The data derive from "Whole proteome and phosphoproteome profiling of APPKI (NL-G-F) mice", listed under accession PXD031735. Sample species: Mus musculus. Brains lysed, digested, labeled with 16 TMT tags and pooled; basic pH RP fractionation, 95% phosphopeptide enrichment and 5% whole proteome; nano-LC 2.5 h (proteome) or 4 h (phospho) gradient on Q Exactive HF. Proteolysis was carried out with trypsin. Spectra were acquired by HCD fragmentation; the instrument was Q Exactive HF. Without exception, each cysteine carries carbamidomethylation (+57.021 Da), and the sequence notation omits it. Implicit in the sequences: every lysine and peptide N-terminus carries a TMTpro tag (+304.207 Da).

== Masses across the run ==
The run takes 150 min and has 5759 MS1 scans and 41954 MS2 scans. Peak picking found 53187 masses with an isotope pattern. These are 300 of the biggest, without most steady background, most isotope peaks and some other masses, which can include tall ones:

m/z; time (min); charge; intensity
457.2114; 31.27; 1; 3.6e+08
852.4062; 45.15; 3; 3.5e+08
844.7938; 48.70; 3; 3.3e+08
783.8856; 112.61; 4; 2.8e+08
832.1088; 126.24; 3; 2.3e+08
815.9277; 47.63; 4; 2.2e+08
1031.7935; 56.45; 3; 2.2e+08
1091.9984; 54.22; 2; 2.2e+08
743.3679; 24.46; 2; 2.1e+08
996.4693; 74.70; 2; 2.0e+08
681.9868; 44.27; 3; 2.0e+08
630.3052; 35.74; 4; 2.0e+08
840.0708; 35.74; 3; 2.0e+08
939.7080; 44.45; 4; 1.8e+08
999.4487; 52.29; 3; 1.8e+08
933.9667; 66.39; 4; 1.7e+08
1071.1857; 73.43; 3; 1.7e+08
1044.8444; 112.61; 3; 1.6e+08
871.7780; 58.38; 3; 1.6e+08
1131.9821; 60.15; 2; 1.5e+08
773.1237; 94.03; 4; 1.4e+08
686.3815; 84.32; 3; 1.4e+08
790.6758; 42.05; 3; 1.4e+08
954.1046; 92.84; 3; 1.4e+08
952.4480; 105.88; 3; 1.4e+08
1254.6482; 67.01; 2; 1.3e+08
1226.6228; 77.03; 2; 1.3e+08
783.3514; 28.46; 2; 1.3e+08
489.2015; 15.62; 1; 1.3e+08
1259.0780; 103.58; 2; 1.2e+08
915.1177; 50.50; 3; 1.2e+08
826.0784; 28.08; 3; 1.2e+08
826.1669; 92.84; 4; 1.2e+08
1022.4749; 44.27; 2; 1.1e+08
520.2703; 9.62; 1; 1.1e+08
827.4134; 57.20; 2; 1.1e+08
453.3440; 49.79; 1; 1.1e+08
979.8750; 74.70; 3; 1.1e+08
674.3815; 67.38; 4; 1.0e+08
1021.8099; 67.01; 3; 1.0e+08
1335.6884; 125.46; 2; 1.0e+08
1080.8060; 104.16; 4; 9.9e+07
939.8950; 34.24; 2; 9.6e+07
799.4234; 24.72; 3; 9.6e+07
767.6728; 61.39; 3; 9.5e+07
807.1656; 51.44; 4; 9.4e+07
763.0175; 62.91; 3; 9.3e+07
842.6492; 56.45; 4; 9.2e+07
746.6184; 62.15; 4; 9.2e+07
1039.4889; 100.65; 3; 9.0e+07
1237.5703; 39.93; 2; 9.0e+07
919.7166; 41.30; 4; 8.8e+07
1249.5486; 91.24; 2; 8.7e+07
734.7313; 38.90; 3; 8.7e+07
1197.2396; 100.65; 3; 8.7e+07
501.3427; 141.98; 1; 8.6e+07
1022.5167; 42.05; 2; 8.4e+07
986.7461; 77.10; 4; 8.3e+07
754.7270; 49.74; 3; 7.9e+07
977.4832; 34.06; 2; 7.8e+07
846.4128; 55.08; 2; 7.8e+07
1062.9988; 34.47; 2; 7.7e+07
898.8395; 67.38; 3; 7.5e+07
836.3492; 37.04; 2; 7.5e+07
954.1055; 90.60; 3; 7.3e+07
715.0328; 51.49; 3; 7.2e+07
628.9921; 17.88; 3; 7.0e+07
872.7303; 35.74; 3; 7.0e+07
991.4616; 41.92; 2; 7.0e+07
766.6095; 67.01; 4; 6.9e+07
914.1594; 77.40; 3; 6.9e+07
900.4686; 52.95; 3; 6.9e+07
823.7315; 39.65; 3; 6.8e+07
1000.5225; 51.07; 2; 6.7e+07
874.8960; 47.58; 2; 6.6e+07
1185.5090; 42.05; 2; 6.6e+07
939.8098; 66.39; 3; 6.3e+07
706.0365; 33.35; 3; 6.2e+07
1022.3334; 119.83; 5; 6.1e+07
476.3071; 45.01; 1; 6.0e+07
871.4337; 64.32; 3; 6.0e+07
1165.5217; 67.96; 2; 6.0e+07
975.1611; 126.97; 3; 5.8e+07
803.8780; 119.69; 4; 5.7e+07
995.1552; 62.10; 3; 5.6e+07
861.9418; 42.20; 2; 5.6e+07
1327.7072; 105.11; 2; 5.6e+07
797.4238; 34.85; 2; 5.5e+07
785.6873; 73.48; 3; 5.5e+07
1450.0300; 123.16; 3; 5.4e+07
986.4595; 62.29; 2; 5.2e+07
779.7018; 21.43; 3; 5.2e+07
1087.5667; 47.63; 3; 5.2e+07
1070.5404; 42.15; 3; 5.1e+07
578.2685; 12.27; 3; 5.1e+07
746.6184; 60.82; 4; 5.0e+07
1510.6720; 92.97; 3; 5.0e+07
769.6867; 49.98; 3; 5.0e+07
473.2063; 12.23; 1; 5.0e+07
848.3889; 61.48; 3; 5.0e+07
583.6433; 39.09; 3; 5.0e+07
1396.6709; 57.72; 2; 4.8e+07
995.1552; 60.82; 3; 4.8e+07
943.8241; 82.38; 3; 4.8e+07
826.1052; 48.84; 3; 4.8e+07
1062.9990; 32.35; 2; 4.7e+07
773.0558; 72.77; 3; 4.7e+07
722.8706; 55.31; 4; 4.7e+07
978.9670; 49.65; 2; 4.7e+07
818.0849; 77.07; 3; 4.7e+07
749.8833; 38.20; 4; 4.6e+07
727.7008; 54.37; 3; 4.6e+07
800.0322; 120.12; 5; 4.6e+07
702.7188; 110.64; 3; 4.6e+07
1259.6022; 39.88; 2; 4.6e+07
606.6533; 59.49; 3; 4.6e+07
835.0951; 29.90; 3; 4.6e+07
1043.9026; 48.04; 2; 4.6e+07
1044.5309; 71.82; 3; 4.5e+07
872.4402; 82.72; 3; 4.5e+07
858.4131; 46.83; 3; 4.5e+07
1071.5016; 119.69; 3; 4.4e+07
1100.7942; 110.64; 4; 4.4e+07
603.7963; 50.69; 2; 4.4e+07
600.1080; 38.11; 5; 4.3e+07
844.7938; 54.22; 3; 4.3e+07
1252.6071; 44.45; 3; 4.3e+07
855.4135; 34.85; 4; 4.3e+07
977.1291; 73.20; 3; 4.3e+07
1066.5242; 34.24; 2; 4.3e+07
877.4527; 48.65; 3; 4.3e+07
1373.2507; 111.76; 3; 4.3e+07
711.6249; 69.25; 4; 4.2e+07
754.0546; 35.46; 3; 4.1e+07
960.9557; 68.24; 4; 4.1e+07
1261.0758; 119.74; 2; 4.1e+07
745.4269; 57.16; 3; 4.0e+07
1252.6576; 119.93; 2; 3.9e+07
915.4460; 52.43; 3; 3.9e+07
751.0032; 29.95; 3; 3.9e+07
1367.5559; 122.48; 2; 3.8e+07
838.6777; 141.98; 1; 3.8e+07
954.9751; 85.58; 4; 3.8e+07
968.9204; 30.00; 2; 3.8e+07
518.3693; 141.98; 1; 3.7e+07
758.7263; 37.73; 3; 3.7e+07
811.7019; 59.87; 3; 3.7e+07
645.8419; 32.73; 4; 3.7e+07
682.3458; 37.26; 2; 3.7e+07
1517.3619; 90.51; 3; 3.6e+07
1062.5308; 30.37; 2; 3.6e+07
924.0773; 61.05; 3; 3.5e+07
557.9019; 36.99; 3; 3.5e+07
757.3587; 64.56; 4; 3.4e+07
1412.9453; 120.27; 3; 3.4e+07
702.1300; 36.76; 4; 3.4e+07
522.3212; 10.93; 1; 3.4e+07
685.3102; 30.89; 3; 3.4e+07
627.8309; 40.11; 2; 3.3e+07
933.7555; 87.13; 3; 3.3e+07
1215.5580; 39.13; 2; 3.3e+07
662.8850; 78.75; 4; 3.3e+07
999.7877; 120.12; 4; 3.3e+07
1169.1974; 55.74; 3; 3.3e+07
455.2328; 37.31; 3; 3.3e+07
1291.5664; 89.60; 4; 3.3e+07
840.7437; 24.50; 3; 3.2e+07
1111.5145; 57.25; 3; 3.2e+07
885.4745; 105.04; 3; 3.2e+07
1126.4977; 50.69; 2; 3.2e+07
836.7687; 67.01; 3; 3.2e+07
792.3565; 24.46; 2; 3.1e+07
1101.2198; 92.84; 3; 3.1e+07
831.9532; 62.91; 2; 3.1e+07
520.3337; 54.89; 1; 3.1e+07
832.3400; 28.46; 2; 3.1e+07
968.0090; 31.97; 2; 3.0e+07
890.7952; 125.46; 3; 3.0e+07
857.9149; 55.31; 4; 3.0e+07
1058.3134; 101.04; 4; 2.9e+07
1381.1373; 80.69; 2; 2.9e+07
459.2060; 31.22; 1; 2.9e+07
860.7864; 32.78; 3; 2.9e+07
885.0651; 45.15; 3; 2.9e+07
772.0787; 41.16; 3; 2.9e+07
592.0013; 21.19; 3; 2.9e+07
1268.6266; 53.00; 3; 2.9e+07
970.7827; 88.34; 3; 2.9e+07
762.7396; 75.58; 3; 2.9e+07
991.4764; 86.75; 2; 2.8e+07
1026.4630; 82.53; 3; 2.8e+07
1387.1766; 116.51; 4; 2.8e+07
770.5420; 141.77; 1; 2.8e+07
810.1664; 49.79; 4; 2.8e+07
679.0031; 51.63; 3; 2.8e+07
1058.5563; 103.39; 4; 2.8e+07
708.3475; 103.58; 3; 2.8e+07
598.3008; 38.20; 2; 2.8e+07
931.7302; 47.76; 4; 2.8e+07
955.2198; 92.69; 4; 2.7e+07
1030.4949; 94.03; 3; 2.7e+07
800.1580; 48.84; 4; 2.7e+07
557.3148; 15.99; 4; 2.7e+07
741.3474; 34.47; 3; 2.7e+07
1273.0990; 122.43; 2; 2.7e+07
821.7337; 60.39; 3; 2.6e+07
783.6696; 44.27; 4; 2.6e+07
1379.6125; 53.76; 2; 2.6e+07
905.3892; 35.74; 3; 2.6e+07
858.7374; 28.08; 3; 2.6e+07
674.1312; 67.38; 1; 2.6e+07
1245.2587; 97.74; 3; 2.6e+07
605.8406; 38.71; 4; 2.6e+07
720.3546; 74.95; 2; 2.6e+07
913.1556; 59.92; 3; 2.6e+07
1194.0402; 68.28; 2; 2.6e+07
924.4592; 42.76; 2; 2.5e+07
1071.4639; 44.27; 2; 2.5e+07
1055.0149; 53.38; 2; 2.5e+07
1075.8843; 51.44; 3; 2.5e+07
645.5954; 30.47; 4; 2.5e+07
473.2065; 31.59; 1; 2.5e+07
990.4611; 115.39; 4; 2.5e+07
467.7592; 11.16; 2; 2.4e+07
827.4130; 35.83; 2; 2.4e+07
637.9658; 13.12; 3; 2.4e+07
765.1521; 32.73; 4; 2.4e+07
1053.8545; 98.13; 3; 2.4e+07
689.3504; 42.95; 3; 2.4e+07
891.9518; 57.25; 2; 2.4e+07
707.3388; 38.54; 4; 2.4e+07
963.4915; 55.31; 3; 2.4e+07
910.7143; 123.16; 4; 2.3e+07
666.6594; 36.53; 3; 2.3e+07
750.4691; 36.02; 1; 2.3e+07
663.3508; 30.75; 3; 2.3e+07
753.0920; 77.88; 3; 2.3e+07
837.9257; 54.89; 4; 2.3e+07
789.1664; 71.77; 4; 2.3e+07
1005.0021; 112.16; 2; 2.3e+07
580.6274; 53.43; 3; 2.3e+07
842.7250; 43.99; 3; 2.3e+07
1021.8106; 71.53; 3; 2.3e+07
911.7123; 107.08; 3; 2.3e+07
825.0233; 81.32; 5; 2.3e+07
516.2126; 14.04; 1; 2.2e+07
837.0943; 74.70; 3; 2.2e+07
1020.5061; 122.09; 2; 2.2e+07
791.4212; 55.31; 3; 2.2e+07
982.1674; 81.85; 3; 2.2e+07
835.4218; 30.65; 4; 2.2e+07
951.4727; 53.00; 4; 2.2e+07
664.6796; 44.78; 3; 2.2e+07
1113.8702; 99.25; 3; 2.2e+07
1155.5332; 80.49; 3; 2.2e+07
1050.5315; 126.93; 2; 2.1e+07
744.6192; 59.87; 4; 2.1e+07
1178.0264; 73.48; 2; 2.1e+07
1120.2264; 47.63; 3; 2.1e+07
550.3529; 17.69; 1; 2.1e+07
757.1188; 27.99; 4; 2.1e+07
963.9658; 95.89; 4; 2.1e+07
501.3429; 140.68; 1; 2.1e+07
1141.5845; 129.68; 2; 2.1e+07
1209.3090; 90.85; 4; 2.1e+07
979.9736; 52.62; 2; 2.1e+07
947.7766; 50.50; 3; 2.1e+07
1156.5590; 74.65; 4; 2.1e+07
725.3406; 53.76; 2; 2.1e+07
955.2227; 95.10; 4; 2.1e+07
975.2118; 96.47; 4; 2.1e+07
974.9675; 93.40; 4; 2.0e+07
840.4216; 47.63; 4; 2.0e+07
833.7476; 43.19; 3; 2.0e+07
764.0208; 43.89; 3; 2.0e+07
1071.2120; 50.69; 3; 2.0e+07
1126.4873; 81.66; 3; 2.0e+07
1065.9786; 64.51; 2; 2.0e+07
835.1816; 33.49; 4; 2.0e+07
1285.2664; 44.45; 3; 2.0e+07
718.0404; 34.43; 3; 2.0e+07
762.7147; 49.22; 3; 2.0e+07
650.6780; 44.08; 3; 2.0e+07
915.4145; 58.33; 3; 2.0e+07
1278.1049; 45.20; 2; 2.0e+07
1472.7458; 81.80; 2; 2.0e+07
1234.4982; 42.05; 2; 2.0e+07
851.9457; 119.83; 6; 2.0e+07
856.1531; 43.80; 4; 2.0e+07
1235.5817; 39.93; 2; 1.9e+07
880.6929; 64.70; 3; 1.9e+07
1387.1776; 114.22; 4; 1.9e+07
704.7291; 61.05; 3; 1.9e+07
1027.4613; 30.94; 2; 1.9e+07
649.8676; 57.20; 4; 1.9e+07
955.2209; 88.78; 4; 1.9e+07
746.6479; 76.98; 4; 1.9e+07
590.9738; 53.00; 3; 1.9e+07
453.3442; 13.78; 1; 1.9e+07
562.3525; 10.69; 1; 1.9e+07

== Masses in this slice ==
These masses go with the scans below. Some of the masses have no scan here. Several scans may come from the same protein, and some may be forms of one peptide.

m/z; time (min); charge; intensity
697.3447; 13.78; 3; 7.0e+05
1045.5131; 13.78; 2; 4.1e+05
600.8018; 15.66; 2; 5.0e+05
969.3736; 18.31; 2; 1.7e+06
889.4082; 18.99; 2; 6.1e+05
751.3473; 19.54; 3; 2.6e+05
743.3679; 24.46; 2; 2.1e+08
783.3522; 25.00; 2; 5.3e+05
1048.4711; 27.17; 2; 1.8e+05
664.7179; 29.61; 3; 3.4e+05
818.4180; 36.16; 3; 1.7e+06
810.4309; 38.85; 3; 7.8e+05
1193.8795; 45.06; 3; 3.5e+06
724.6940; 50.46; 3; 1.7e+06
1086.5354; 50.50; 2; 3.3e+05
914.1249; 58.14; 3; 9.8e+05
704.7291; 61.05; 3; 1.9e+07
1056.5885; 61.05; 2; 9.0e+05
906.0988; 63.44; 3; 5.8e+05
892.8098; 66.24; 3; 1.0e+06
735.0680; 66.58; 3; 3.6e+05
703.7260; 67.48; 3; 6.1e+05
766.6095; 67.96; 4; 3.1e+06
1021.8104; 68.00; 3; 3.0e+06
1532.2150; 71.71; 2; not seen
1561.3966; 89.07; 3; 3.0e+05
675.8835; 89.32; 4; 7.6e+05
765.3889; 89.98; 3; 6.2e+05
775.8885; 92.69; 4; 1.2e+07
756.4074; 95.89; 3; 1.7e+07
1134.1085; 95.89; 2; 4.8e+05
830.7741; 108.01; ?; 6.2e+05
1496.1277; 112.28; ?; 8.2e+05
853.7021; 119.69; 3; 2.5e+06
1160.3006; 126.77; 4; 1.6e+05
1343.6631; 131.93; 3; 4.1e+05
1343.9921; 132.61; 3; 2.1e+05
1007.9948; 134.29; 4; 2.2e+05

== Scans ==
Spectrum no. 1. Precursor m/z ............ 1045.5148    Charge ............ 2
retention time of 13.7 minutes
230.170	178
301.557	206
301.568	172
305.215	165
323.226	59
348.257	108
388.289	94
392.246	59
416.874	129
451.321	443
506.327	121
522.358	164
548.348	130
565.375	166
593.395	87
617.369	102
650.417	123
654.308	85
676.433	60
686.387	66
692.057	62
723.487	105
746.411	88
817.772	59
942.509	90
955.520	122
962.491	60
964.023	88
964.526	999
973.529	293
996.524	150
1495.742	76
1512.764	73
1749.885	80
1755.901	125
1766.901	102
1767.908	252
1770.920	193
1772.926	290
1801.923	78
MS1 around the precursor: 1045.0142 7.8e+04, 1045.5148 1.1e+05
Assignments: y1+ at 451.321, y2+ at 522.358, y3+ at 593.395, b1+ at 392.246, b2+ at 548.348, y4-CH4SO+ at 676.433, b3-H3PO4+ at 617.369, b4-H3PO4+ at 746.411, b6-H3PO4+ at 962.491, tag ion at 305.215
Interpretation: SRS[+79.9663]ESETSTM[+15.9949]AAK via the M+1 peak 65%; alternatively SRSES[+79.9663]ETSTM[+15.9949]AAK via the M+1 peak 15%; alternatively SRSESETS[+79.9663]TM[+15.9949]AAK via the M+1 peak 5%; alternatively SRSESET[+79.9663]STM[+15.9949]AAK via the M+1 peak 5%

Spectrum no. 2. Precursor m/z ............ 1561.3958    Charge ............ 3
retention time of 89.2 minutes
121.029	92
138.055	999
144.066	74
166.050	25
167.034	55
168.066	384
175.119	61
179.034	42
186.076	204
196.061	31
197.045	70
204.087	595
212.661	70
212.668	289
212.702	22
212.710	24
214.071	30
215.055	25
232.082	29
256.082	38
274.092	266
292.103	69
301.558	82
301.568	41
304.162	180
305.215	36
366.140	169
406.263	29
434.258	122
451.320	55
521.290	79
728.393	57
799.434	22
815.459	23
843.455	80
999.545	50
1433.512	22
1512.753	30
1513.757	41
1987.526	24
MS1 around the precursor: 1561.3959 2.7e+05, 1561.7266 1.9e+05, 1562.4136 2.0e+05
Assignments: y1+ at 175.119, y2+ at 304.162, y6+ at 728.393, y7+ at 799.434, y9+ at 999.545, y14+ at 1512.753, b1+ at 434.258, b2+ at 521.290, b5+ at 843.455, a1+ at 406.263, a5+ at 815.459, tag ion at 305.215, y14+ isotope at 1513.757
Interpretation: ESPPQPPADDGAEEPGSETSDAKST[+79.9663]PTAEDVTAPLVDER via the M+1 peak 25%; alternatively ESPPQPPADDGAEEPGSETS[+79.9663]DAKSTPTAEDVTAPLVDER via the M+1 peak 10%; alternatively ESPPQPPADDGAEEPGS[+79.9663]ETSDAKSTPTAEDVTAPLVDER via the M+1 peak 10%; alternatively ESPPQPPADDGAEEPGSETSDAKS[+79.9663]TPTAEDVTAPLVDER via the M+1 peak 10%; alternatively another sequence or form 45%

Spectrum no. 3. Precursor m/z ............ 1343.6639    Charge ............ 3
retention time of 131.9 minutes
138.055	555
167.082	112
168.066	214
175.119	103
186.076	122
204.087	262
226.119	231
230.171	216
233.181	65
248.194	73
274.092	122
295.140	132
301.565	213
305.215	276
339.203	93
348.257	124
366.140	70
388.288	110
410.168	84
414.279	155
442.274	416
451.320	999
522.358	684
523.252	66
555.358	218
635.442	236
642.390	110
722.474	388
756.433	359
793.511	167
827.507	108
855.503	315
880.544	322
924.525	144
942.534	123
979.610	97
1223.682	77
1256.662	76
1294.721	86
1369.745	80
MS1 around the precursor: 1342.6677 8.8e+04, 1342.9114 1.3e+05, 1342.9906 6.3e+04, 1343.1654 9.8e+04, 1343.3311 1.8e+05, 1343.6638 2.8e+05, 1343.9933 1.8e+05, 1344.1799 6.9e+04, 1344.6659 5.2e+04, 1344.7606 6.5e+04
Assignments: y1+ at 451.320, y2+ at 522.358, y3+ at 635.442, y4+ at 722.474, y5+ at 793.511, y6+ at 880.544, y7+ at 979.610, y9+ at 1223.682, y10+ at 1294.721, b1+ at 442.274, b2+ at 555.358, b3+ at 642.390, b4+ at 756.433, b5+ at 855.503, b6+ at 942.534, b6-H2O+ at 924.525, b10-H3PO4+ at 1256.662, b11-H3PO4+ at 1369.745, a1+ at 414.279, a5+ at 827.507, int. PQ at 226.119, int. PQL at 339.203, tag ion at 305.215
Interpretation: HLSNVSST[+79.9663]GSIDM[+15.9949]VDS[+79.9663]PQLATLADEVSASLAK via the M+1 peak 25%; alternatively HLSNVSS[+79.9663]TGSIDM[+15.9949]VDS[+79.9663]PQLATLADEVSASLAK via the M+1 peak 20%; alternatively HLSNVSSTGS[+79.9663]IDM[+15.9949]VDS[+79.9663]PQLATLADEVSASLAK via the M+1 peak 20%; alternatively HLSNVSSTGSIDM[+15.9949]VDS[+79.9663]PQLAT[+79.9663]LADEVSASLAK via the M+1 peak 10%; alternatively another sequence or form 25%

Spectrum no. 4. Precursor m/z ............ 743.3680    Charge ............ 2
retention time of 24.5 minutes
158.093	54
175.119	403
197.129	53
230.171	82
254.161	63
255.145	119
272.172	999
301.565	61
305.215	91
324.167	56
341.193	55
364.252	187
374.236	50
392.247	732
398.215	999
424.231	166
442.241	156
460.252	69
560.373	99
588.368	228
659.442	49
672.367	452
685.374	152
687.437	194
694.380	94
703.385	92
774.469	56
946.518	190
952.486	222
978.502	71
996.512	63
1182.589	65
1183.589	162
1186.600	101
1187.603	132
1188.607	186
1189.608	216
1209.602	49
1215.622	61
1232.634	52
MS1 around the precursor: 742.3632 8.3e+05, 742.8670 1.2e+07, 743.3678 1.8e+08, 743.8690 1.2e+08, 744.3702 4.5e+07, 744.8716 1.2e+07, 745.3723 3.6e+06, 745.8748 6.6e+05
Assignments: y1+ at 175.119, y2+ at 272.172, b1+ at 392.247, b3+ at 588.368, b4+ at 687.437, b5+ at 774.469, b7+ at 946.518, y1-NH3+ at 158.093, y2-H2O+ at 254.161, y2-NH3+ at 255.145, y3-H3PO4+ at 341.193, y4-H3PO4+ at 442.241, y10-H3PO4+ at 996.512, a1+ at 364.252, a3+ at 560.373, a4+ at 659.442, precursor-H3PO4++ at 694.380, int. PV at 197.129, tag ion at 305.215
Interpretation: SPVVSGDTS[+79.9663]PR 98%

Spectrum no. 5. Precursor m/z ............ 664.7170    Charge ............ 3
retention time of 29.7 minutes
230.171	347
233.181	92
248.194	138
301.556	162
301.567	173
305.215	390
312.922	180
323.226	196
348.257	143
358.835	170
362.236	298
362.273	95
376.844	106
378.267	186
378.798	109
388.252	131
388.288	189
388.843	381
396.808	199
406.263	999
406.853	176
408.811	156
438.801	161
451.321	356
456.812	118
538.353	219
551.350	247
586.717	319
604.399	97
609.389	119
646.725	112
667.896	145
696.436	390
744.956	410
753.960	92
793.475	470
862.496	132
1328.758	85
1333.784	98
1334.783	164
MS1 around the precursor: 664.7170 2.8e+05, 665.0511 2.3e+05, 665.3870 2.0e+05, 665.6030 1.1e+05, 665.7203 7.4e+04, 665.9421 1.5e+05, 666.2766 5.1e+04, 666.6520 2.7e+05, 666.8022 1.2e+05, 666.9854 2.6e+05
Assignments: y1+ at 451.321, y2+ at 538.353, y3+ at 609.389, y5+ at 793.475, b1+ at 406.263, y6-H3PO4+ at 862.496, y8-H3PO4++ at 696.436, y9-H3PO4++ at 744.956, b5-H3PO4++ at 551.350, a1+ at 378.267, tag ion at 305.215
Interpretation: TPPKS[+79.9663]PSASK 99%

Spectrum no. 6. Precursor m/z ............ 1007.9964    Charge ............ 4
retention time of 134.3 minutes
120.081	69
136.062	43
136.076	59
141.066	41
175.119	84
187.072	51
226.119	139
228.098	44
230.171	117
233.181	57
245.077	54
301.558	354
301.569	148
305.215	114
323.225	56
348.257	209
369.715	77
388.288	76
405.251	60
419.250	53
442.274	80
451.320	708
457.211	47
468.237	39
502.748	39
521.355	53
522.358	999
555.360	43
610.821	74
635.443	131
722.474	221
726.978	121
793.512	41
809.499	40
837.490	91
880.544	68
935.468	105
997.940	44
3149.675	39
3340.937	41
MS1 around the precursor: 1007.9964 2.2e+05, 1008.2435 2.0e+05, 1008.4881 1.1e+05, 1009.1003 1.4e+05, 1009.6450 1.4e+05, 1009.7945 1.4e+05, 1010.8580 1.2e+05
Assignments: y1+ at 451.320, y2+ at 522.358, y3+ at 635.443, y4+ at 722.474, y5+ at 793.512, y6+ at 880.544, b1+ at 442.274, b2+ at 555.360, b5+ at 935.468, b5++ at 468.237, b4-H3PO4++ at 369.715, b5-H3PO4+ at 837.490, b5-H3PO4++ at 419.250, b6-H2O++ at 502.748, int. AD at 187.072, int. PQ at 226.119, int. DE at 245.077, tag ion at 305.215
Interpretation: HLS[+79.9663]NVSSTGSIDM[+15.9949]VDS[+79.9663]PQLATLADEVSASLAK via the M+1 peak 40%; alternatively HLS[+79.9663]NVS[+79.9663]STGSIDM[+15.9949]VDSPQLATLADEVSASLAK via the M+1 peak 20%; alternatively HLS[+79.9663]NVSS[+79.9663]TGSIDM[+15.9949]VDSPQLATLADEVSASLAK via the M+1 peak 10%; alternatively HLS[+79.9663]NVSSTGS[+79.9663]IDM[+15.9949]VDSPQLATLADEVSASLAK via the M+1 peak 10%; alternatively another sequence or form 20%

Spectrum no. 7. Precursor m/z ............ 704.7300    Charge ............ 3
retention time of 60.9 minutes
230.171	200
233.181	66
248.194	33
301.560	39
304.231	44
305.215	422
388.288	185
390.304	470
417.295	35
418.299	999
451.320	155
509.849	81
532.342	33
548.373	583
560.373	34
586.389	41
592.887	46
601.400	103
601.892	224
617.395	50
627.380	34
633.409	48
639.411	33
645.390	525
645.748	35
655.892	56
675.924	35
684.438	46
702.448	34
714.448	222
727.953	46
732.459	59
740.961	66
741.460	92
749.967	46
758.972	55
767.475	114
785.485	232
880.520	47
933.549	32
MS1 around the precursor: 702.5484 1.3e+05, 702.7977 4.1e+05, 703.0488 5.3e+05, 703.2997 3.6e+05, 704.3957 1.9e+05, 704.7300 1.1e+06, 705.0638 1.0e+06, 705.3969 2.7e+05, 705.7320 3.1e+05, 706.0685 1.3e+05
Assignments: y1+ at 451.320, y2+ at 548.373, b1+ at 418.299, b3+ at 586.389, b4++ at 509.849, b5++ at 560.373, y3-H3PO4+ at 617.395, y4-H3PO4+ at 714.448, b6-H3PO4++ at 601.892, a1+ at 390.304, int. PAK at 601.400, int. PAKT at 702.448, tag ion at 305.215
Interpretation: IPAKTT[+79.9663]PS[+79.9663]PK 95%

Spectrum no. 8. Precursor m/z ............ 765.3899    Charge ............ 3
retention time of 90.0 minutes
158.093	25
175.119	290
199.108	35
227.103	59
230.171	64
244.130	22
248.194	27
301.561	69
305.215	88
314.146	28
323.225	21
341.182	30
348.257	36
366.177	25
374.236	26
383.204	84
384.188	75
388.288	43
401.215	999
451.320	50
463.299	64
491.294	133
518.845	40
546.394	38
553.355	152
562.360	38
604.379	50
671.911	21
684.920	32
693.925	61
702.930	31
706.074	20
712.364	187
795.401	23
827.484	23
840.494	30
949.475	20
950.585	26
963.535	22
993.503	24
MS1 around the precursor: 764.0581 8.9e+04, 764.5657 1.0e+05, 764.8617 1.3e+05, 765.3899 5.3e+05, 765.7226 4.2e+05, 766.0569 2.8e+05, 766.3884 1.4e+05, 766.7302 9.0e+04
Assignments: y1+ at 175.119, y3+ at 401.215, y6+ at 712.364, b1+ at 491.294, b2+ at 604.379, b3++ at 518.845, y1-NH3+ at 158.093, y3-H2O+ at 383.204, y3-NH3+ at 384.188, y7-H3PO4+ at 795.401, y9-H3PO4+ at 993.503, b4-H3PO4++ at 553.355, a1+ at 463.299, int. PT at 199.108, int. PE at 227.103, int. LK at 546.394, tag ion at 305.215
Interpretation: WLKS[+79.9663]PTT[+79.9663]PVDPER 90%; alternatively WLKS[+79.9663]PT[+79.9663]TPVDPER 5%

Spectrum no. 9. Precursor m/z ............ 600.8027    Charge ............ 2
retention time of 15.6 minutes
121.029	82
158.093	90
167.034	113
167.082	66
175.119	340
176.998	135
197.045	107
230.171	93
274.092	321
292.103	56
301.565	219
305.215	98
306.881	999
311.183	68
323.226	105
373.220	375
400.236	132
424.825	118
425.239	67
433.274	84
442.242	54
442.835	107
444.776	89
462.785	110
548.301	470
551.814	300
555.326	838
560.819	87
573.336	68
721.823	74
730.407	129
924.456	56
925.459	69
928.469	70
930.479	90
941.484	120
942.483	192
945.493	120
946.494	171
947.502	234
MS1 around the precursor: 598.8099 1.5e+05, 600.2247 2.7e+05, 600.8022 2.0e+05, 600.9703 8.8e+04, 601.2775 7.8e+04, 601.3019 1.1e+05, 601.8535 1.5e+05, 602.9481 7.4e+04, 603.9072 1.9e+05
Assignments: y1+ at 175.119, y3+ at 373.220, b1+ at 433.274, b2+ at 548.301, y1-NH3+ at 158.093, y4-H3PO4+ at 442.242, y5-H3PO4+ at 555.326, b4-H3PO4+ at 730.407, precursor-H3PO4++ at 551.814, tag ion at 305.215
Interpretation: QDIS[+79.9663]PTR 98%

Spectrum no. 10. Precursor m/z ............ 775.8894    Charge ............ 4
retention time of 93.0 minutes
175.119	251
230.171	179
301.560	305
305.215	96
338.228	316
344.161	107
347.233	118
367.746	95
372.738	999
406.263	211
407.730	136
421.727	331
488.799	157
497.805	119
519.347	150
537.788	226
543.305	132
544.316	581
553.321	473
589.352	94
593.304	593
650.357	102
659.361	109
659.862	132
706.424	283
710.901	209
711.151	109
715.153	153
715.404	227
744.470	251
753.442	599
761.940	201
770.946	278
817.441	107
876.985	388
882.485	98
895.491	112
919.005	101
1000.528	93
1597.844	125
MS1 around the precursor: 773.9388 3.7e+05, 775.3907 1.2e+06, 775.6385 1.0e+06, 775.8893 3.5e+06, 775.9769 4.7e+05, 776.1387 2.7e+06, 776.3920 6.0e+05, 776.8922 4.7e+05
Assignments: y1+ at 175.119, y6+ at 817.441, b1+ at 406.263, b2+ at 519.347, b3++ at 338.228, b4++ at 421.727, y4-CH4SO+ at 543.305, y6-CH4SO+ at 753.442, y7-CH4SO+ at 882.485, b4-H3PO4+ at 744.470, b4-H3PO4++ at 372.738, b7-H3PO4++ at 593.304, int. PDEPKE at 1000.528, tag ion at 305.215
Interpretation: TIRS[+79.9663]PYT[+79.9663]PDEPKEPIWVM[+15.9949]R via the M+1 peak 85%; alternatively another sequence or form 15%

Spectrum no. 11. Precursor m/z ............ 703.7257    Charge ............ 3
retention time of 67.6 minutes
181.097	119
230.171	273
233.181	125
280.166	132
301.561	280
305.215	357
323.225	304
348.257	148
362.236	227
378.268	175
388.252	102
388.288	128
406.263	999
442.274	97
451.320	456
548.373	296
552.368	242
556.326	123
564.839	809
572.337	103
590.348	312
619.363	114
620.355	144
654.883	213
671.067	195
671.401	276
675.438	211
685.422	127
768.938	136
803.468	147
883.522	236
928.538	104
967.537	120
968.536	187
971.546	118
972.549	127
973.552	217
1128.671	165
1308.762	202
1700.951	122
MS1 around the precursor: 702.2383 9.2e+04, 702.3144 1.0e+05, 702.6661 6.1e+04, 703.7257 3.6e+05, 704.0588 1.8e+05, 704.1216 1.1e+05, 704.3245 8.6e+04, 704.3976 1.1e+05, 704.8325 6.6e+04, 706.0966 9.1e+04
Assignments: y1+ at 451.320, y2+ at 548.373, y7+ at 1128.671, y7++ at 564.839, b1+ at 406.263, b3+ at 590.348, y7-NH3++ at 556.326, y9-H3PO4+ at 1308.762, y9-H3PO4++ at 654.883, y12-H3PO4++ at 803.468, b3-H2O+ at 572.337, b4-H2O+ at 685.422, b6-H3PO4+ at 883.522, a1+ at 378.268, precursor-H3PO4+++ at 671.067, tag ion at 305.215, precursor-H3PO4+++ isotope at 671.401
Interpretation: TPSLPT[+79.9663]PPTREPK 99%

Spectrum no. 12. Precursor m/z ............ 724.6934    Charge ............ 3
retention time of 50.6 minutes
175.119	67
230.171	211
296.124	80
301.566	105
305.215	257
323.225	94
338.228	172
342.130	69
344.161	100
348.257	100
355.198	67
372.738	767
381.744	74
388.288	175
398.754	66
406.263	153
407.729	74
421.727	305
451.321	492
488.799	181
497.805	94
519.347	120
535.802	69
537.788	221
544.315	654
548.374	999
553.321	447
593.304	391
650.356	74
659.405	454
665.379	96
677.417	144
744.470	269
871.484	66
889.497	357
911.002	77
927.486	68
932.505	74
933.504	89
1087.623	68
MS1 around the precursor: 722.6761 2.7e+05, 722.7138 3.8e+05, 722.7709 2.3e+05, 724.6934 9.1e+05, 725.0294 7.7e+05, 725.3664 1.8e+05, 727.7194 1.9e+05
Assignments: y1+ at 451.321, y2+ at 548.374, y3+ at 677.417, y5+ at 889.497, b1+ at 406.263, b2+ at 519.347, b3++ at 338.228, b4++ at 421.727, y3-H2O+ at 659.405, y5-H2O+ at 871.484, b4-H3PO4+ at 744.470, b4-H3PO4++ at 372.738, b7-H3PO4++ at 593.304, int. PDE at 342.130, tag ion at 305.215
Interpretation: TIRS[+79.9663]PYT[+79.9663]PDEPK 90%; alternatively TIRS[+79.9663]PY[+79.9663]TPDEPK 5%

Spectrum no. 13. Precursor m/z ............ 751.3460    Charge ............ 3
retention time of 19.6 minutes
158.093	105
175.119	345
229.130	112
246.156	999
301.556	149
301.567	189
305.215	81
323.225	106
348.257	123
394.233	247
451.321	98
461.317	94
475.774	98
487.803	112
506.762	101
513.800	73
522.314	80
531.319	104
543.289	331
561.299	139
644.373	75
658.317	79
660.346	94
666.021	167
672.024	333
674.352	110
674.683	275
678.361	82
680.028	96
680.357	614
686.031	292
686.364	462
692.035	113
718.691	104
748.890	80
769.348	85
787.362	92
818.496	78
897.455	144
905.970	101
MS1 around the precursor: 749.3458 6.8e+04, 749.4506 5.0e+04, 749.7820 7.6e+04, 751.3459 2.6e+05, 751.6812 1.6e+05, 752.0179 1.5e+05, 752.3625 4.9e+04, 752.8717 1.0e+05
Assignments: y1+ at 175.119, y2+ at 246.156, b1+ at 461.317, b9++ at 748.890, y1-NH3+ at 158.093, y2-NH3+ at 229.130, y5-H3PO4+ at 543.289, y6-H3PO4+ at 658.317, y7-H3PO4+ at 787.362, b6-H3PO4++ at 513.800, precursor-H3PO4+++ at 718.691, tag ion at 305.215
Interpretation: RGWRPS[+79.9663]SREDS[+79.9663]VEAR 55%; alternatively RGWRPS[+79.9663]S[+79.9663]REDSVEAR 25%; alternatively RGWRPSS[+79.9663]REDS[+79.9663]VEAR 20%

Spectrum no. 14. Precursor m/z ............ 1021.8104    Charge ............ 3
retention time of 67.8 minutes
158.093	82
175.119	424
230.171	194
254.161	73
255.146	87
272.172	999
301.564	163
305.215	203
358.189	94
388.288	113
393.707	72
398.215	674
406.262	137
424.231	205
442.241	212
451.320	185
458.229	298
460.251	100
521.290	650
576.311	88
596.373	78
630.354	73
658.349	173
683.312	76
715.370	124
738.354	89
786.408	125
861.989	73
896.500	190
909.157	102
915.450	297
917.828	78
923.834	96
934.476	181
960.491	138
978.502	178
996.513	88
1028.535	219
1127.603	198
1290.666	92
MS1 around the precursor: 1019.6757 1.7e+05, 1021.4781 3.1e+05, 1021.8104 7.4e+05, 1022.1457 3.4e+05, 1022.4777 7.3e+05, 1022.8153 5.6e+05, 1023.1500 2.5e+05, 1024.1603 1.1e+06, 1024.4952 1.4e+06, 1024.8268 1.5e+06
Assignments: y1+ at 175.119, y2+ at 272.172, b1+ at 406.262, b2+ at 521.290, b3+ at 658.349, b4+ at 715.370, b4++ at 358.189, b5+ at 786.408, b5++ at 393.707, b6+ at 915.450, b6++ at 458.229, b7+ at 1028.535, b8+ at 1127.603, b9+ at 1290.666, b10++ at 861.989, y1-NH3+ at 158.093, y2-H2O+ at 254.161, y2-NH3+ at 255.146, y4-H3PO4+ at 442.241, b11-H3PO4++ at 896.500, a3+ at 630.354, int. YK at 596.373, tag ion at 305.215
Interpretation: TDHGAEIVYKS[+79.9663]PVVS[+79.9663]GDTS[+79.9663]PR 95%

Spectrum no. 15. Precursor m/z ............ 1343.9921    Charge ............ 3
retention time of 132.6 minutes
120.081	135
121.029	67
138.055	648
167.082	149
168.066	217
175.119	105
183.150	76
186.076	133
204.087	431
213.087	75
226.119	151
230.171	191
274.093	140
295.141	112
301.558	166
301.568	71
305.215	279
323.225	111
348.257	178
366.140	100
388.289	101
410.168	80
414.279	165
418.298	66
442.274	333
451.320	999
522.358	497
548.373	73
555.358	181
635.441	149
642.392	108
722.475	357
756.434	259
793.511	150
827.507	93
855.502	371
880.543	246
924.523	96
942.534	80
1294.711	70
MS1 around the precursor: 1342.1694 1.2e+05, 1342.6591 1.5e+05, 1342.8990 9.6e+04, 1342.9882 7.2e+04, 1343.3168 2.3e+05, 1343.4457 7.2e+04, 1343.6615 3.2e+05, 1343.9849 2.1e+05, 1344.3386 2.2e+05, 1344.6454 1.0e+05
Assignments: y1+ at 451.320, y2+ at 522.358, y3+ at 635.441, y4+ at 722.475, y5+ at 793.511, y6+ at 880.543, y10+ at 1294.711, b1+ at 442.274, b2+ at 555.358, b3+ at 642.392, b4+ at 756.434, b5+ at 855.502, b6+ at 942.534, b6-H2O+ at 924.523, a1+ at 414.279, a5+ at 827.507, int. PQ at 226.119, tag ion at 305.215
Interpretation: HLSNVSS[+79.9663]TGSIDM[+15.9949]VDS[+79.9663]PQLATLADEVSASLAK via the M+2 peak 20%; alternatively HLSNVSST[+79.9663]GSIDM[+15.9949]VDS[+79.9663]PQLATLADEVSASLAK via the M+2 peak 20%; alternatively HLSNVSSTGS[+79.9663]IDM[+15.9949]VDS[+79.9663]PQLATLADEVSASLAK via the M+2 peak 15%; alternatively HLSNVSSTGSIDM[+15.9949]VDS[+79.9663]PQLAT[+79.9663]LADEVSASLAK via the M+2 peak 10%; alternatively another sequence or form 35%

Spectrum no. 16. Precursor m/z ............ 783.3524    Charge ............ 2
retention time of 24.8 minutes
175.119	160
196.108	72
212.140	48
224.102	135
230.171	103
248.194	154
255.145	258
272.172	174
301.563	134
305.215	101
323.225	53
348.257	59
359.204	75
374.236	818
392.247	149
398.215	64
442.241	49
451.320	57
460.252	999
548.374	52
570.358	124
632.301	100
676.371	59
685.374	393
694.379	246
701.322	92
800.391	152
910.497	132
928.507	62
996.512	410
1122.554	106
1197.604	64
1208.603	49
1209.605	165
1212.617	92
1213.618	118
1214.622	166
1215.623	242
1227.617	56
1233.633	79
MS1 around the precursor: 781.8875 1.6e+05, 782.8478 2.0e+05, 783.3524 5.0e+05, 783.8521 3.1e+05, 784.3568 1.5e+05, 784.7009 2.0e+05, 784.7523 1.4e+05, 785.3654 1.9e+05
Assignments: y1+ at 175.119, y2+ at 272.172, y3+ at 359.204, y4+ at 460.252, y6+ at 632.301, y2-NH3+ at 255.145, y4-H2O+ at 442.241, y7-H3PO4+ at 701.322, y8-H3PO4+ at 800.391, y10-H3PO4+ at 996.512, b3-H3PO4+ at 570.358, tag ion at 305.215
Interpretation: S[+79.9663]PVVS[+79.9663]GDTSPR 90%; alternatively S[+79.9663]PVVSGDT[+79.9663]SPR 5%

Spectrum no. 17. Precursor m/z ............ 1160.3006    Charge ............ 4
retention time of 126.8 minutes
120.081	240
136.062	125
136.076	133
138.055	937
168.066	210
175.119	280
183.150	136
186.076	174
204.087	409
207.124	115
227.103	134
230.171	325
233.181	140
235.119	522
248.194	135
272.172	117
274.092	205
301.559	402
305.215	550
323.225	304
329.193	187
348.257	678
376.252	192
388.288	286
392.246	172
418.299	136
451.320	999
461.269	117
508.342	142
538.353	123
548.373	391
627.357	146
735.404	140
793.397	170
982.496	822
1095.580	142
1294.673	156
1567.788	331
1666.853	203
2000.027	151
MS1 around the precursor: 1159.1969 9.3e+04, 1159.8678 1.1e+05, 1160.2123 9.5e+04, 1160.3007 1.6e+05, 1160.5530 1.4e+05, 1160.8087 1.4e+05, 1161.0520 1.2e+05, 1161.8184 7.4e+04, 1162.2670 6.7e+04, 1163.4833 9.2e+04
Assignments: y1+ at 175.119, y3+ at 329.193, y7+ at 627.357, y10+ at 982.496, y11+ at 1095.580, y13+ at 1294.673, y15+ at 1567.788, y16+ at 1666.853, y19+ at 2000.027, b1+ at 392.246, b2-H3PO4+ at 461.269, tag ion at 305.215
Interpretation: SS[+79.9663]GS[+79.9663]SSQKTT[+79.9663]PEGSELNIPHVVSWAQIPEEAGVAPGR 10%; alternatively SS[+79.9663]GSSSQKTT[+79.9663]PEGS[+79.9663]ELNIPHVVSWAQIPEEAGVAPGR 5%; alternatively SS[+79.9663]GSSS[+79.9663]QKTT[+79.9663]PEGSELNIPHVVSWAQIPEEAGVAPGR 5%; alternatively SS[+79.9663]GSS[+79.9663]SQKTT[+79.9663]PEGSELNIPHVVSWAQIPEEAGVAPGR 5%; alternatively another sequence or form 75%

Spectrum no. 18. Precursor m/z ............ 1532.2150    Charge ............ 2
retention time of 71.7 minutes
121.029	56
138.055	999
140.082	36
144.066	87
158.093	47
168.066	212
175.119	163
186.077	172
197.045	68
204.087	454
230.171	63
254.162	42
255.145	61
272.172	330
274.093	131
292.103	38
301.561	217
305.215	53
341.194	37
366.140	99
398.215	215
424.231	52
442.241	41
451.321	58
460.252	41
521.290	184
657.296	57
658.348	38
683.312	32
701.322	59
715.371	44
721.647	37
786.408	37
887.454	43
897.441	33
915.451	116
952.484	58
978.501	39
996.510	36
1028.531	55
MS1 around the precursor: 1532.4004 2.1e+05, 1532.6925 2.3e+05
Same neutral mass as scan 14, in a different charge state, but 4 min later. A modification may sit on another residue here, which would move the fragments between the two sites. The peaks in common include that scan's b2+, b3+, b4+, b5+, b6+, b7+, y1+ and y2+.
Assignments: y1+ at 175.119, y2+ at 272.172, b2+ at 521.290, b3+ at 658.348, b4+ at 715.371, b5+ at 786.408, b6+ at 915.451, b7+ at 1028.531, y1-NH3+ at 158.093, y2-H2O+ at 254.162, y2-NH3+ at 255.145, y3-H3PO4+ at 341.194, y4-H3PO4+ at 442.241, y7-H3PO4+ at 701.322, y10-H3PO4+ at 996.510, b6-H2O+ at 897.441, a6+ at 887.454, tag ion at 305.215
Interpretation: TDHGAEIVY[+79.9663]KS[+79.9663]PVVSGDTS[+79.9663]PR 85%; alternatively TDHGAEIVY[+79.9663]KS[+79.9663]PVVS[+79.9663]GDTSPR 10%

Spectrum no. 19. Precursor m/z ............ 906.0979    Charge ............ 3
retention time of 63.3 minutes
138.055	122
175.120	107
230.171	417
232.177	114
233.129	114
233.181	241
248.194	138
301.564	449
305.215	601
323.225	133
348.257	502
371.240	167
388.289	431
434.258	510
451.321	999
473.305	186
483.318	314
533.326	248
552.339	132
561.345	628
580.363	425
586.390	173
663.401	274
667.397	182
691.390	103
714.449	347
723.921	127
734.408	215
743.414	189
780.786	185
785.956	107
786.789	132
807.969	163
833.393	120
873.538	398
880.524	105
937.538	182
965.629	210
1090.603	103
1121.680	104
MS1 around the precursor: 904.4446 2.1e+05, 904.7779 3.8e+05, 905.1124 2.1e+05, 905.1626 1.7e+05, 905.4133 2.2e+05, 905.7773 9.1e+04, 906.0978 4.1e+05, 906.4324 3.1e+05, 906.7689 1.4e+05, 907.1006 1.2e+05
Assignments: y1+ at 451.321, y2+ at 580.363, y5+ at 937.538, b1+ at 434.258, b2+ at 533.326, b3+ at 965.629, b3++ at 483.318, y3-CH4SO+ at 663.401, y5-CH4SO+ at 873.538, b5-H3PO4+ at 1121.680, b5-H3PO4++ at 561.345, tag ion at 305.215
Interpretation: EVKSS[+79.9663]PS[+79.9663]ES[+79.9663]PLM[+15.9949]EK 90%; alternatively EVKS[+79.9663]SPS[+79.9663]ES[+79.9663]PLM[+15.9949]EK 10%

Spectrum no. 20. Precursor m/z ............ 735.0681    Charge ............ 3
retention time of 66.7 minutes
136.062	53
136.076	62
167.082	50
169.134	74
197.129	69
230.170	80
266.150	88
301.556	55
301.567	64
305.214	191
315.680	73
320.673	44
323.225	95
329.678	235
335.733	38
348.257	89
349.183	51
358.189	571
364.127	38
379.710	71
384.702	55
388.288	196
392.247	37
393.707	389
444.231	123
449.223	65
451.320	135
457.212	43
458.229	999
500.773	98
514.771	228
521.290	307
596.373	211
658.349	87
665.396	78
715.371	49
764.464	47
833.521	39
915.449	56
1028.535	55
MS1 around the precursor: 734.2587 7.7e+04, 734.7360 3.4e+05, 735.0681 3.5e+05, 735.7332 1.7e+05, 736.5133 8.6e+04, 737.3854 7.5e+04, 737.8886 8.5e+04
Assignments: b2+ at 521.290, b3+ at 658.349, b3++ at 329.678, b4+ at 715.371, b4++ at 358.189, b5++ at 393.707, b6+ at 915.449, b6++ at 458.229, b7+ at 1028.535, b7++ at 514.771, b3-H2O++ at 320.673, b4-H2O++ at 349.183, b5-H2O++ at 384.702, b6-H2O++ at 449.223, int. PV-CO at 169.134, int. PV at 197.129, int. S[+79.9663]PV at 364.127, int. YK at 596.373, immonium Y at 136.076, tag ion at 305.214
Interpretation: TDHGAEIVYKS[+79.9663]PVV 30%; alternatively TDHGAEIVY[+79.9663]KSPVV 5%; alternatively another sequence or form 65%

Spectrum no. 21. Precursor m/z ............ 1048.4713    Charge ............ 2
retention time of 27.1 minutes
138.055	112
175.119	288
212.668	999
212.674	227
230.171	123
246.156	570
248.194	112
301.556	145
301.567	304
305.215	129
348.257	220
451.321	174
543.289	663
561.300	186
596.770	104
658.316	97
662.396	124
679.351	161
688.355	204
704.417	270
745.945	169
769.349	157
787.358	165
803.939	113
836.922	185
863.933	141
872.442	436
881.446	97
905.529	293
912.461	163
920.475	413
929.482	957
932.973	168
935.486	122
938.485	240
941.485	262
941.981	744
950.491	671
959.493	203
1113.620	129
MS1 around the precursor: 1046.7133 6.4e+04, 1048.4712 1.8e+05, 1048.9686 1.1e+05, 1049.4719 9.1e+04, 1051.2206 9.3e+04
Assignments: y1+ at 175.119, y2+ at 246.156, b3+ at 704.417, y5-H3PO4+ at 543.289, y6-H3PO4+ at 658.316, y7-H3PO4+ at 787.358, b7-H3PO4+ at 1113.620, b9-H3PO4++ at 679.351, tag ion at 305.215
Interpretation: GWRPS[+79.9663]SREDS[+79.9663]VEAR 45%; alternatively GWRPSS[+79.9663]REDS[+79.9663]VEAR 40%

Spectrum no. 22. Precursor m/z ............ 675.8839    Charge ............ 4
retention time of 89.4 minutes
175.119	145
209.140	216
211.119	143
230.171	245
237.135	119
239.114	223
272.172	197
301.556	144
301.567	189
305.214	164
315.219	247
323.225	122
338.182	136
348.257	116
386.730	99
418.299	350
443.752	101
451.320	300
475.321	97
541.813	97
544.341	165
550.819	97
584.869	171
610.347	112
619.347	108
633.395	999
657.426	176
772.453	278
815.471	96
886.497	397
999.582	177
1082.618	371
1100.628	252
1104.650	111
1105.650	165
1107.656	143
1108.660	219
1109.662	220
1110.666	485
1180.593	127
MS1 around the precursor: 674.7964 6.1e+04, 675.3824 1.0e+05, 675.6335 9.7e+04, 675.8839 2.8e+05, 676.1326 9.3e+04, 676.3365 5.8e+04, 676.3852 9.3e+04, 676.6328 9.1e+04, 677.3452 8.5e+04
Assignments: y1+ at 451.320, y6++ at 584.869, y7++ at 633.395, b1+ at 418.299, b2+ at 475.321, b3-H3PO4+ at 544.341, b4-H3PO4+ at 657.426, b5-H3PO4+ at 772.453, b6-H3PO4+ at 886.497, b7-H3PO4+ at 999.582, b8-H3PO4+ at 1100.628, b8-H2O+ at 1180.593, b9-H3PO4++ at 619.347, int. HV-CO at 209.140, int. TH-CO at 211.119, int. HV at 237.135, int. TH at 239.114, int. THV at 338.182, int. PGGGNK at 815.471, tag ion at 305.214
Interpretation: IGS[+79.9663]LDNITHVPGGGNKK via the M+1 peak 98%

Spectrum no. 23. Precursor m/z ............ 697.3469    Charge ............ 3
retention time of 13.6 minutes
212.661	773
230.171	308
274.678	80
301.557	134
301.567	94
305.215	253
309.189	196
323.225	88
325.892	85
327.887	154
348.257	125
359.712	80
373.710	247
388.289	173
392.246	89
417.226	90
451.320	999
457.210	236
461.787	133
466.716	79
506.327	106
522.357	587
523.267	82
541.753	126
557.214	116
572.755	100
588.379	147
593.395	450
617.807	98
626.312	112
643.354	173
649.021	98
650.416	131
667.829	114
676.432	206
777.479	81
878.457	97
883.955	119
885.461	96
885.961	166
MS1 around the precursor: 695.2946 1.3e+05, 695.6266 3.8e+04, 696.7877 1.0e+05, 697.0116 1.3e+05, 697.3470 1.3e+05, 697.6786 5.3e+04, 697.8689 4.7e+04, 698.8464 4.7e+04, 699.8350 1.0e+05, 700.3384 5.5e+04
Assignments: y1+ at 451.320, y2+ at 522.357, y3+ at 593.395, b1+ at 392.246, b2++ at 274.678, y4-CH4SO+ at 676.432, y5-CH4SO+ at 777.479, b3-H3PO4++ at 309.189, b4-H3PO4++ at 373.710, b5-H3PO4++ at 417.226, b5-H2O++ at 457.210, b9-H3PO4++ at 626.312, tag ion at 305.215
Interpretation: SRS[+79.9663]ESETSTM[+15.9949]AAK via the M+1 peak 80%; alternatively another sequence or form 20%

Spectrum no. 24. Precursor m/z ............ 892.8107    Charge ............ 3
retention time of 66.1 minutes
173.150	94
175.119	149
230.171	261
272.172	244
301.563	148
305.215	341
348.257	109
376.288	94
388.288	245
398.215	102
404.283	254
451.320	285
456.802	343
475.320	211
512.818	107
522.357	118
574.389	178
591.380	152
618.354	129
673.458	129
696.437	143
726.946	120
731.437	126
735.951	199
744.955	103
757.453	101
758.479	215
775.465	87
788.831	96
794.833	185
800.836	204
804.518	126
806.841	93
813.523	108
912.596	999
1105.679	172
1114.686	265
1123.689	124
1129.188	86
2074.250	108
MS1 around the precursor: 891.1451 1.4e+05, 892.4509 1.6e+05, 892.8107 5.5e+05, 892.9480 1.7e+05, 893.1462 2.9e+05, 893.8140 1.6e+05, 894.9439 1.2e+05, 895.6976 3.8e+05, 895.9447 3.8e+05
Assignments: y1+ at 451.320, b1+ at 404.283, b2+ at 475.320, b3+ at 574.389, b4+ at 673.458, y3-H3PO4+ at 591.380, y5-H3PO4+ at 775.465, b6-H3PO4+ at 912.596, b6-H3PO4++ at 456.802, a1+ at 376.288, tag ion at 305.215
Interpretation: VAVVRT[+79.9663]PPKS[+79.9663]PSAS[+79.9663]K 75%; alternatively VAVVRT[+79.9663]PPKSPS[+79.9663]AS[+79.9663]K 15%; alternatively VAVVRT[+79.9663]PPKS[+79.9663]PS[+79.9663]ASK 10%

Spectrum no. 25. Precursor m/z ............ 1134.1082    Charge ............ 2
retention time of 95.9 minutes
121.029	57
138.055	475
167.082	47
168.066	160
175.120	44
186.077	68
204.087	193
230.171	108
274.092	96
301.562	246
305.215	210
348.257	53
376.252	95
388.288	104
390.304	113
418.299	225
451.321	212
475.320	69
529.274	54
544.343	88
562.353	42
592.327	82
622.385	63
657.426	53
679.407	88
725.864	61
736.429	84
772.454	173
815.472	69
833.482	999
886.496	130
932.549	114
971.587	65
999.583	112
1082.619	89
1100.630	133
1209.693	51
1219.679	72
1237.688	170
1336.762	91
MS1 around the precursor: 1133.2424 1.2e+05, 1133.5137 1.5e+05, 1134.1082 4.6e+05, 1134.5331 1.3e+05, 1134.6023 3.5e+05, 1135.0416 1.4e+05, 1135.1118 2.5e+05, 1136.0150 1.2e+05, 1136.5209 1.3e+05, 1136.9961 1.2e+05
Assignments: y1+ at 451.321, y3+ at 622.385, y4+ at 679.407, y5+ at 736.429, y6+ at 833.482, y7+ at 932.549, b1+ at 418.299, b2+ at 475.320, b3-H3PO4+ at 544.343, b4-H3PO4+ at 657.426, b5-H3PO4+ at 772.454, b6-H3PO4+ at 886.496, b7-H3PO4+ at 999.583, b8-H3PO4+ at 1100.630, b9-H3PO4+ at 1237.688, b10-H3PO4+ at 1336.762, a1+ at 390.304, tag ion at 305.215
Interpretation: IGS[+79.9663]LDNITHVPGGGNK 99%

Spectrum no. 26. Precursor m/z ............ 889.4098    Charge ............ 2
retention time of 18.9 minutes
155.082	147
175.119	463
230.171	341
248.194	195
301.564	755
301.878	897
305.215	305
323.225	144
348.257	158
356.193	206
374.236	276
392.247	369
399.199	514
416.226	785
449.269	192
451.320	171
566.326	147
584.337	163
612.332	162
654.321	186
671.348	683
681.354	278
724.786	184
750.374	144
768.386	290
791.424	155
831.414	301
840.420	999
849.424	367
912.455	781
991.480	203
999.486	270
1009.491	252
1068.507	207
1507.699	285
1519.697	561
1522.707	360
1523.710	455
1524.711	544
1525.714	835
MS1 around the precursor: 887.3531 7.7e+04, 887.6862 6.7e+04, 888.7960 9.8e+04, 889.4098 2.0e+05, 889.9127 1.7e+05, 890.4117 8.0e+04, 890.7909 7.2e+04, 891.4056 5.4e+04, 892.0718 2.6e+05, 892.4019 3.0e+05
Assignments: y1+ at 175.119, y4+ at 416.226, y7+ at 671.348, y10+ at 912.455, y11+ at 999.486, b1+ at 392.247, b2+ at 449.269, b3+ at 612.332, y4-NH3+ at 399.199, y7-NH3+ at 654.321, y12-H3PO4+ at 1068.507, b4-H3PO4+ at 681.354, b5-H3PO4+ at 768.386, b8-H3PO4+ at 1009.491, a3+ at 584.337, precursor-H3PO4++ at 840.420, int. PG at 155.082, tag ion at 305.215
Interpretation: SGYS[+79.9663]SPGSPGTPGSR 90%; alternatively SGYSS[+79.9663]PGSPGTPGSR 5%

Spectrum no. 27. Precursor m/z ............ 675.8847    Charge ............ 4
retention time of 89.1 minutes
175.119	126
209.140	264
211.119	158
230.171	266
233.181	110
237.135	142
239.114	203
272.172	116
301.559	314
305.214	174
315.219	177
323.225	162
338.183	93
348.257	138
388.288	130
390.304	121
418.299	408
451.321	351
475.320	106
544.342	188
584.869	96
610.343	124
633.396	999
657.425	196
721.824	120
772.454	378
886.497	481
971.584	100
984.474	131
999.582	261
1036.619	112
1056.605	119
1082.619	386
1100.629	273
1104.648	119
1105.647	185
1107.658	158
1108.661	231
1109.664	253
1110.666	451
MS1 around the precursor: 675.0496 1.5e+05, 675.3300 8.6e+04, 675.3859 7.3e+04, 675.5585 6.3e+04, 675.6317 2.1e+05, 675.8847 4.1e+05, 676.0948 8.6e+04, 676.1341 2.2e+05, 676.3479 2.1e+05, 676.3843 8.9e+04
Assignments: y1+ at 451.321, y6++ at 584.869, y7++ at 633.396, b1+ at 418.299, b2+ at 475.320, b6+ at 984.474, b3-H3PO4+ at 544.342, b4-H3PO4+ at 657.425, b5-H3PO4+ at 772.454, b6-H3PO4+ at 886.497, b7-H3PO4+ at 999.582, b8-H3PO4+ at 1100.629, a1+ at 390.304, int. HV-CO at 209.140, int. TH-CO at 211.119, int. HV at 237.135, int. TH at 239.114, int. THV at 338.183, tag ion at 305.214
Interpretation: IGS[+79.9663]LDNITHVPGGGNKK via the M+1 peak 99%

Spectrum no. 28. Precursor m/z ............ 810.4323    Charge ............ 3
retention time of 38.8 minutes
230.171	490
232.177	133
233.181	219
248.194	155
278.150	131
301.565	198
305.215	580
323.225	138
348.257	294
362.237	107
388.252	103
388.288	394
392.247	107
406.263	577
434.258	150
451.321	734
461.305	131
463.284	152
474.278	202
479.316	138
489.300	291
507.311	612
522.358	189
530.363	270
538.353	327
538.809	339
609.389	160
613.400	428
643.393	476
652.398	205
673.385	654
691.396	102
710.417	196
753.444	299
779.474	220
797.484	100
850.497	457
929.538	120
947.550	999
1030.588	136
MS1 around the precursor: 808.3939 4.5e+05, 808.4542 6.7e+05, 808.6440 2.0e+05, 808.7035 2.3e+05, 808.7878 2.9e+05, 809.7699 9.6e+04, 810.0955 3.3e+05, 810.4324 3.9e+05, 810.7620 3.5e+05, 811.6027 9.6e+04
Assignments: y1+ at 451.321, y2+ at 538.353, y3+ at 609.389, y5+ at 753.444, y6+ at 850.497, y7+ at 947.550, y7++ at 474.278, b1+ at 406.263, b2+ at 507.311, y7-H2O+ at 929.538, y8-H3PO4+ at 1030.588, b2-H2O+ at 489.300, b4-H3PO4+ at 673.385, a2+ at 479.316, int. PK at 530.363, tag ion at 305.215
Interpretation: TTPS[+79.9663]PKT[+79.9663]PPGSASK via the M+1 peak 95%

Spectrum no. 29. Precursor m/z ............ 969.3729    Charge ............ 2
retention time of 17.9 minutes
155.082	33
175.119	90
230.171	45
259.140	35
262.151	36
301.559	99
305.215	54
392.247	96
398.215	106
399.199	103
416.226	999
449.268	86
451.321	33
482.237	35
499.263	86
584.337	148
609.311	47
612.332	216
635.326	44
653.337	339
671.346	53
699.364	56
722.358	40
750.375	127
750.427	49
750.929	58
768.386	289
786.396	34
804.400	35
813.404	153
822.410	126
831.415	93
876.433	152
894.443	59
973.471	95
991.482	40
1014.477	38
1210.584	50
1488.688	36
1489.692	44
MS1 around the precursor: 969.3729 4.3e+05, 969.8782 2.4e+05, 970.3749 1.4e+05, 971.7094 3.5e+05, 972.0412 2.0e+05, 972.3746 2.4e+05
Against scan 26, this peptide measures about 159.93 Da heavier. Shared peaks include that scan's b1+, b2+, b3+, y1+ and y4+.
Assignments: y1+ at 175.119, y2+ at 262.151, y4+ at 416.226, b1+ at 392.247, b2+ at 449.268, b3+ at 612.332, b4+ at 699.364, y4-H2O+ at 398.215, y4-NH3+ at 399.199, y5-H3PO4+ at 499.263, y7-H3PO4+ at 653.337, b5-H3PO4+ at 768.386, a3+ at 584.337, int. PG at 155.082, tag ion at 305.215
Interpretation: SGYSS[+79.9663]PGS[+79.9663]PGT[+79.9663]PGSR 70%; alternatively another sequence or form 30%

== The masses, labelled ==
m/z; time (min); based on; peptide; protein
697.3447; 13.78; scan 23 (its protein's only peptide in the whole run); SRS[+79.9663]ESETSTM[+15.9949]AAK via the M+1 peak (uncertain); Ark2n, if the peptide is right (rests on one peptide)
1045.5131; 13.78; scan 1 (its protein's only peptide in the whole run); SRS[+79.9663]ESETSTM[+15.9949]AAK via the M+1 peak (site uncertain); Ark2n (rests on one peptide)
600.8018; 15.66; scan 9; QDIS[+79.9663]PTR; Apba1
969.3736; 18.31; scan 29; SGYSS[+79.9663]PGS[+79.9663]PGT[+79.9663]PGSR (uncertain); Mapt, if the peptide is right
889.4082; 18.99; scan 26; SGYS[+79.9663]SPGSPGTPGSR (site uncertain); Mapt
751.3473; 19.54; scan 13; RGWRPS[+79.9663]SREDS[+79.9663]VEAR (site uncertain); Chga
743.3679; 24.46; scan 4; SPVVSGDTS[+79.9663]PR; Mapt
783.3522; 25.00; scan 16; S[+79.9663]PVVS[+79.9663]GDTSPR (site uncertain); Mapt
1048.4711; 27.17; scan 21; GWRPS[+79.9663]SREDS[+79.9663]VEAR (site uncertain); Chga
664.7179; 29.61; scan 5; TPPKS[+79.9663]PSASK; Mapt
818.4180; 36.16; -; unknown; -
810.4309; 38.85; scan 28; TTPS[+79.9663]PKT[+79.9663]PPGSASK via the M+1 peak; a variant or close relative of Mapt
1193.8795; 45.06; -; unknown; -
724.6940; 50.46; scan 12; TIRS[+79.9663]PYT[+79.9663]PDEPK (site uncertain); Apba1
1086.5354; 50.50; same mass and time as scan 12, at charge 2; TIRS[+79.9663]PYT[+79.9663]PDEPK (site uncertain); Apba1
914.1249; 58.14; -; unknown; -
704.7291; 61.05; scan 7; IPAKTT[+79.9663]PS[+79.9663]PK; Mapt
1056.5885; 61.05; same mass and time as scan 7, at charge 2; IPAKTT[+79.9663]PS[+79.9663]PK; Mapt
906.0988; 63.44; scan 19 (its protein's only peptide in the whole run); EVKSS[+79.9663]PS[+79.9663]ES[+79.9663]PLM[+15.9949]EK (site uncertain); Slc20a1 (rests on one peptide)
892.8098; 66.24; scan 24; VAVVRT[+79.9663]PPKS[+79.9663]PSAS[+79.9663]K (site uncertain); Mapt
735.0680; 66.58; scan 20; TDHGAEIVYKS[+79.9663]PVV (only a guess); Mapt, if the peptide is right
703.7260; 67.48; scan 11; TPSLPT[+79.9663]PPTREPK; Mapt
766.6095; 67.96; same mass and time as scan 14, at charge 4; TDHGAEIVYKS[+79.9663]PVVS[+79.9663]GDTS[+79.9663]PR; Mapt
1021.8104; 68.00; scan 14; TDHGAEIVYKS[+79.9663]PVVS[+79.9663]GDTS[+79.9663]PR; Mapt
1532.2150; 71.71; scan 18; TDHGAEIVY[+79.9663]KS[+79.9663]PVVSGDTS[+79.9663]PR (site uncertain); Mapt
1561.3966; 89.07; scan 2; ESPPQPPADDGAEEPGSETSDAKST[+79.9663]PTAEDVTAPLVDER via the M+1 peak (only a guess); Mapt, if the peptide is right
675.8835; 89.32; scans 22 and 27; IGS[+79.9663]LDNITHVPGGGNKK via the M+1 peak; Mapt
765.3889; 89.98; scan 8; WLKS[+79.9663]PTT[+79.9663]PVDPER (site uncertain); Camsap2
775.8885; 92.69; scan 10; TIRS[+79.9663]PYT[+79.9663]PDEPKEPIWVM[+15.9949]R via the M+1 peak; Apba1
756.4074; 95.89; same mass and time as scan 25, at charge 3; IGS[+79.9663]LDNITHVPGGGNK; Mapt
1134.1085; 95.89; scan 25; IGS[+79.9663]LDNITHVPGGGNK; Mapt
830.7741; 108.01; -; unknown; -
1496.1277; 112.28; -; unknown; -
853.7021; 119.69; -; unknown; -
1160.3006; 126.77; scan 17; SS[+79.9663]GS[+79.9663]SSQKTT[+79.9663]PEGSELNIPHVVSWAQIPEEAGVAPGR (only a guess); Camsap2, if the peptide is right
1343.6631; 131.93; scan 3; HLSNVSST[+79.9663]GSIDM[+15.9949]VDS[+79.9663]PQLATLADEVSASLAK via the M+1 peak (only a guess); Mapt, if the peptide is right
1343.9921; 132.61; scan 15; HLSNVSS[+79.9663]TGSIDM[+15.9949]VDS[+79.9663]PQLATLADEVSASLAK via the M+2 peak (only a guess); Mapt, if the peptide is right
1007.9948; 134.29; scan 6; HLS[+79.9663]NVSSTGSIDM[+15.9949]VDS[+79.9663]PQLATLADEVSASLAK via the M+1 peak (only a guess); Mapt, if the peptide is right

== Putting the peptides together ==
- Scans 4, 5, 7, 11, 14, 16, 18, 22, 24, 25, 26, 27 and 28: 10 peptides of Microtubule-associated protein tau (Mapt, P10637) or of its close relatives. Scans 2, 3, 6, 15, 20 and 29 may belong here too.
- Scans 9, 10 and 12: 3 peptides of Amyloid-beta A4 precursor protein-binding family A member 1 (Apba1, B2RUJ5). These scans cover residues 369-394 of its 842 residues.
- Scans 13 and 21: 2 peptides of Chromogranin-A (Chga, P26339). These scans cover residues 404-418 of its 463 residues.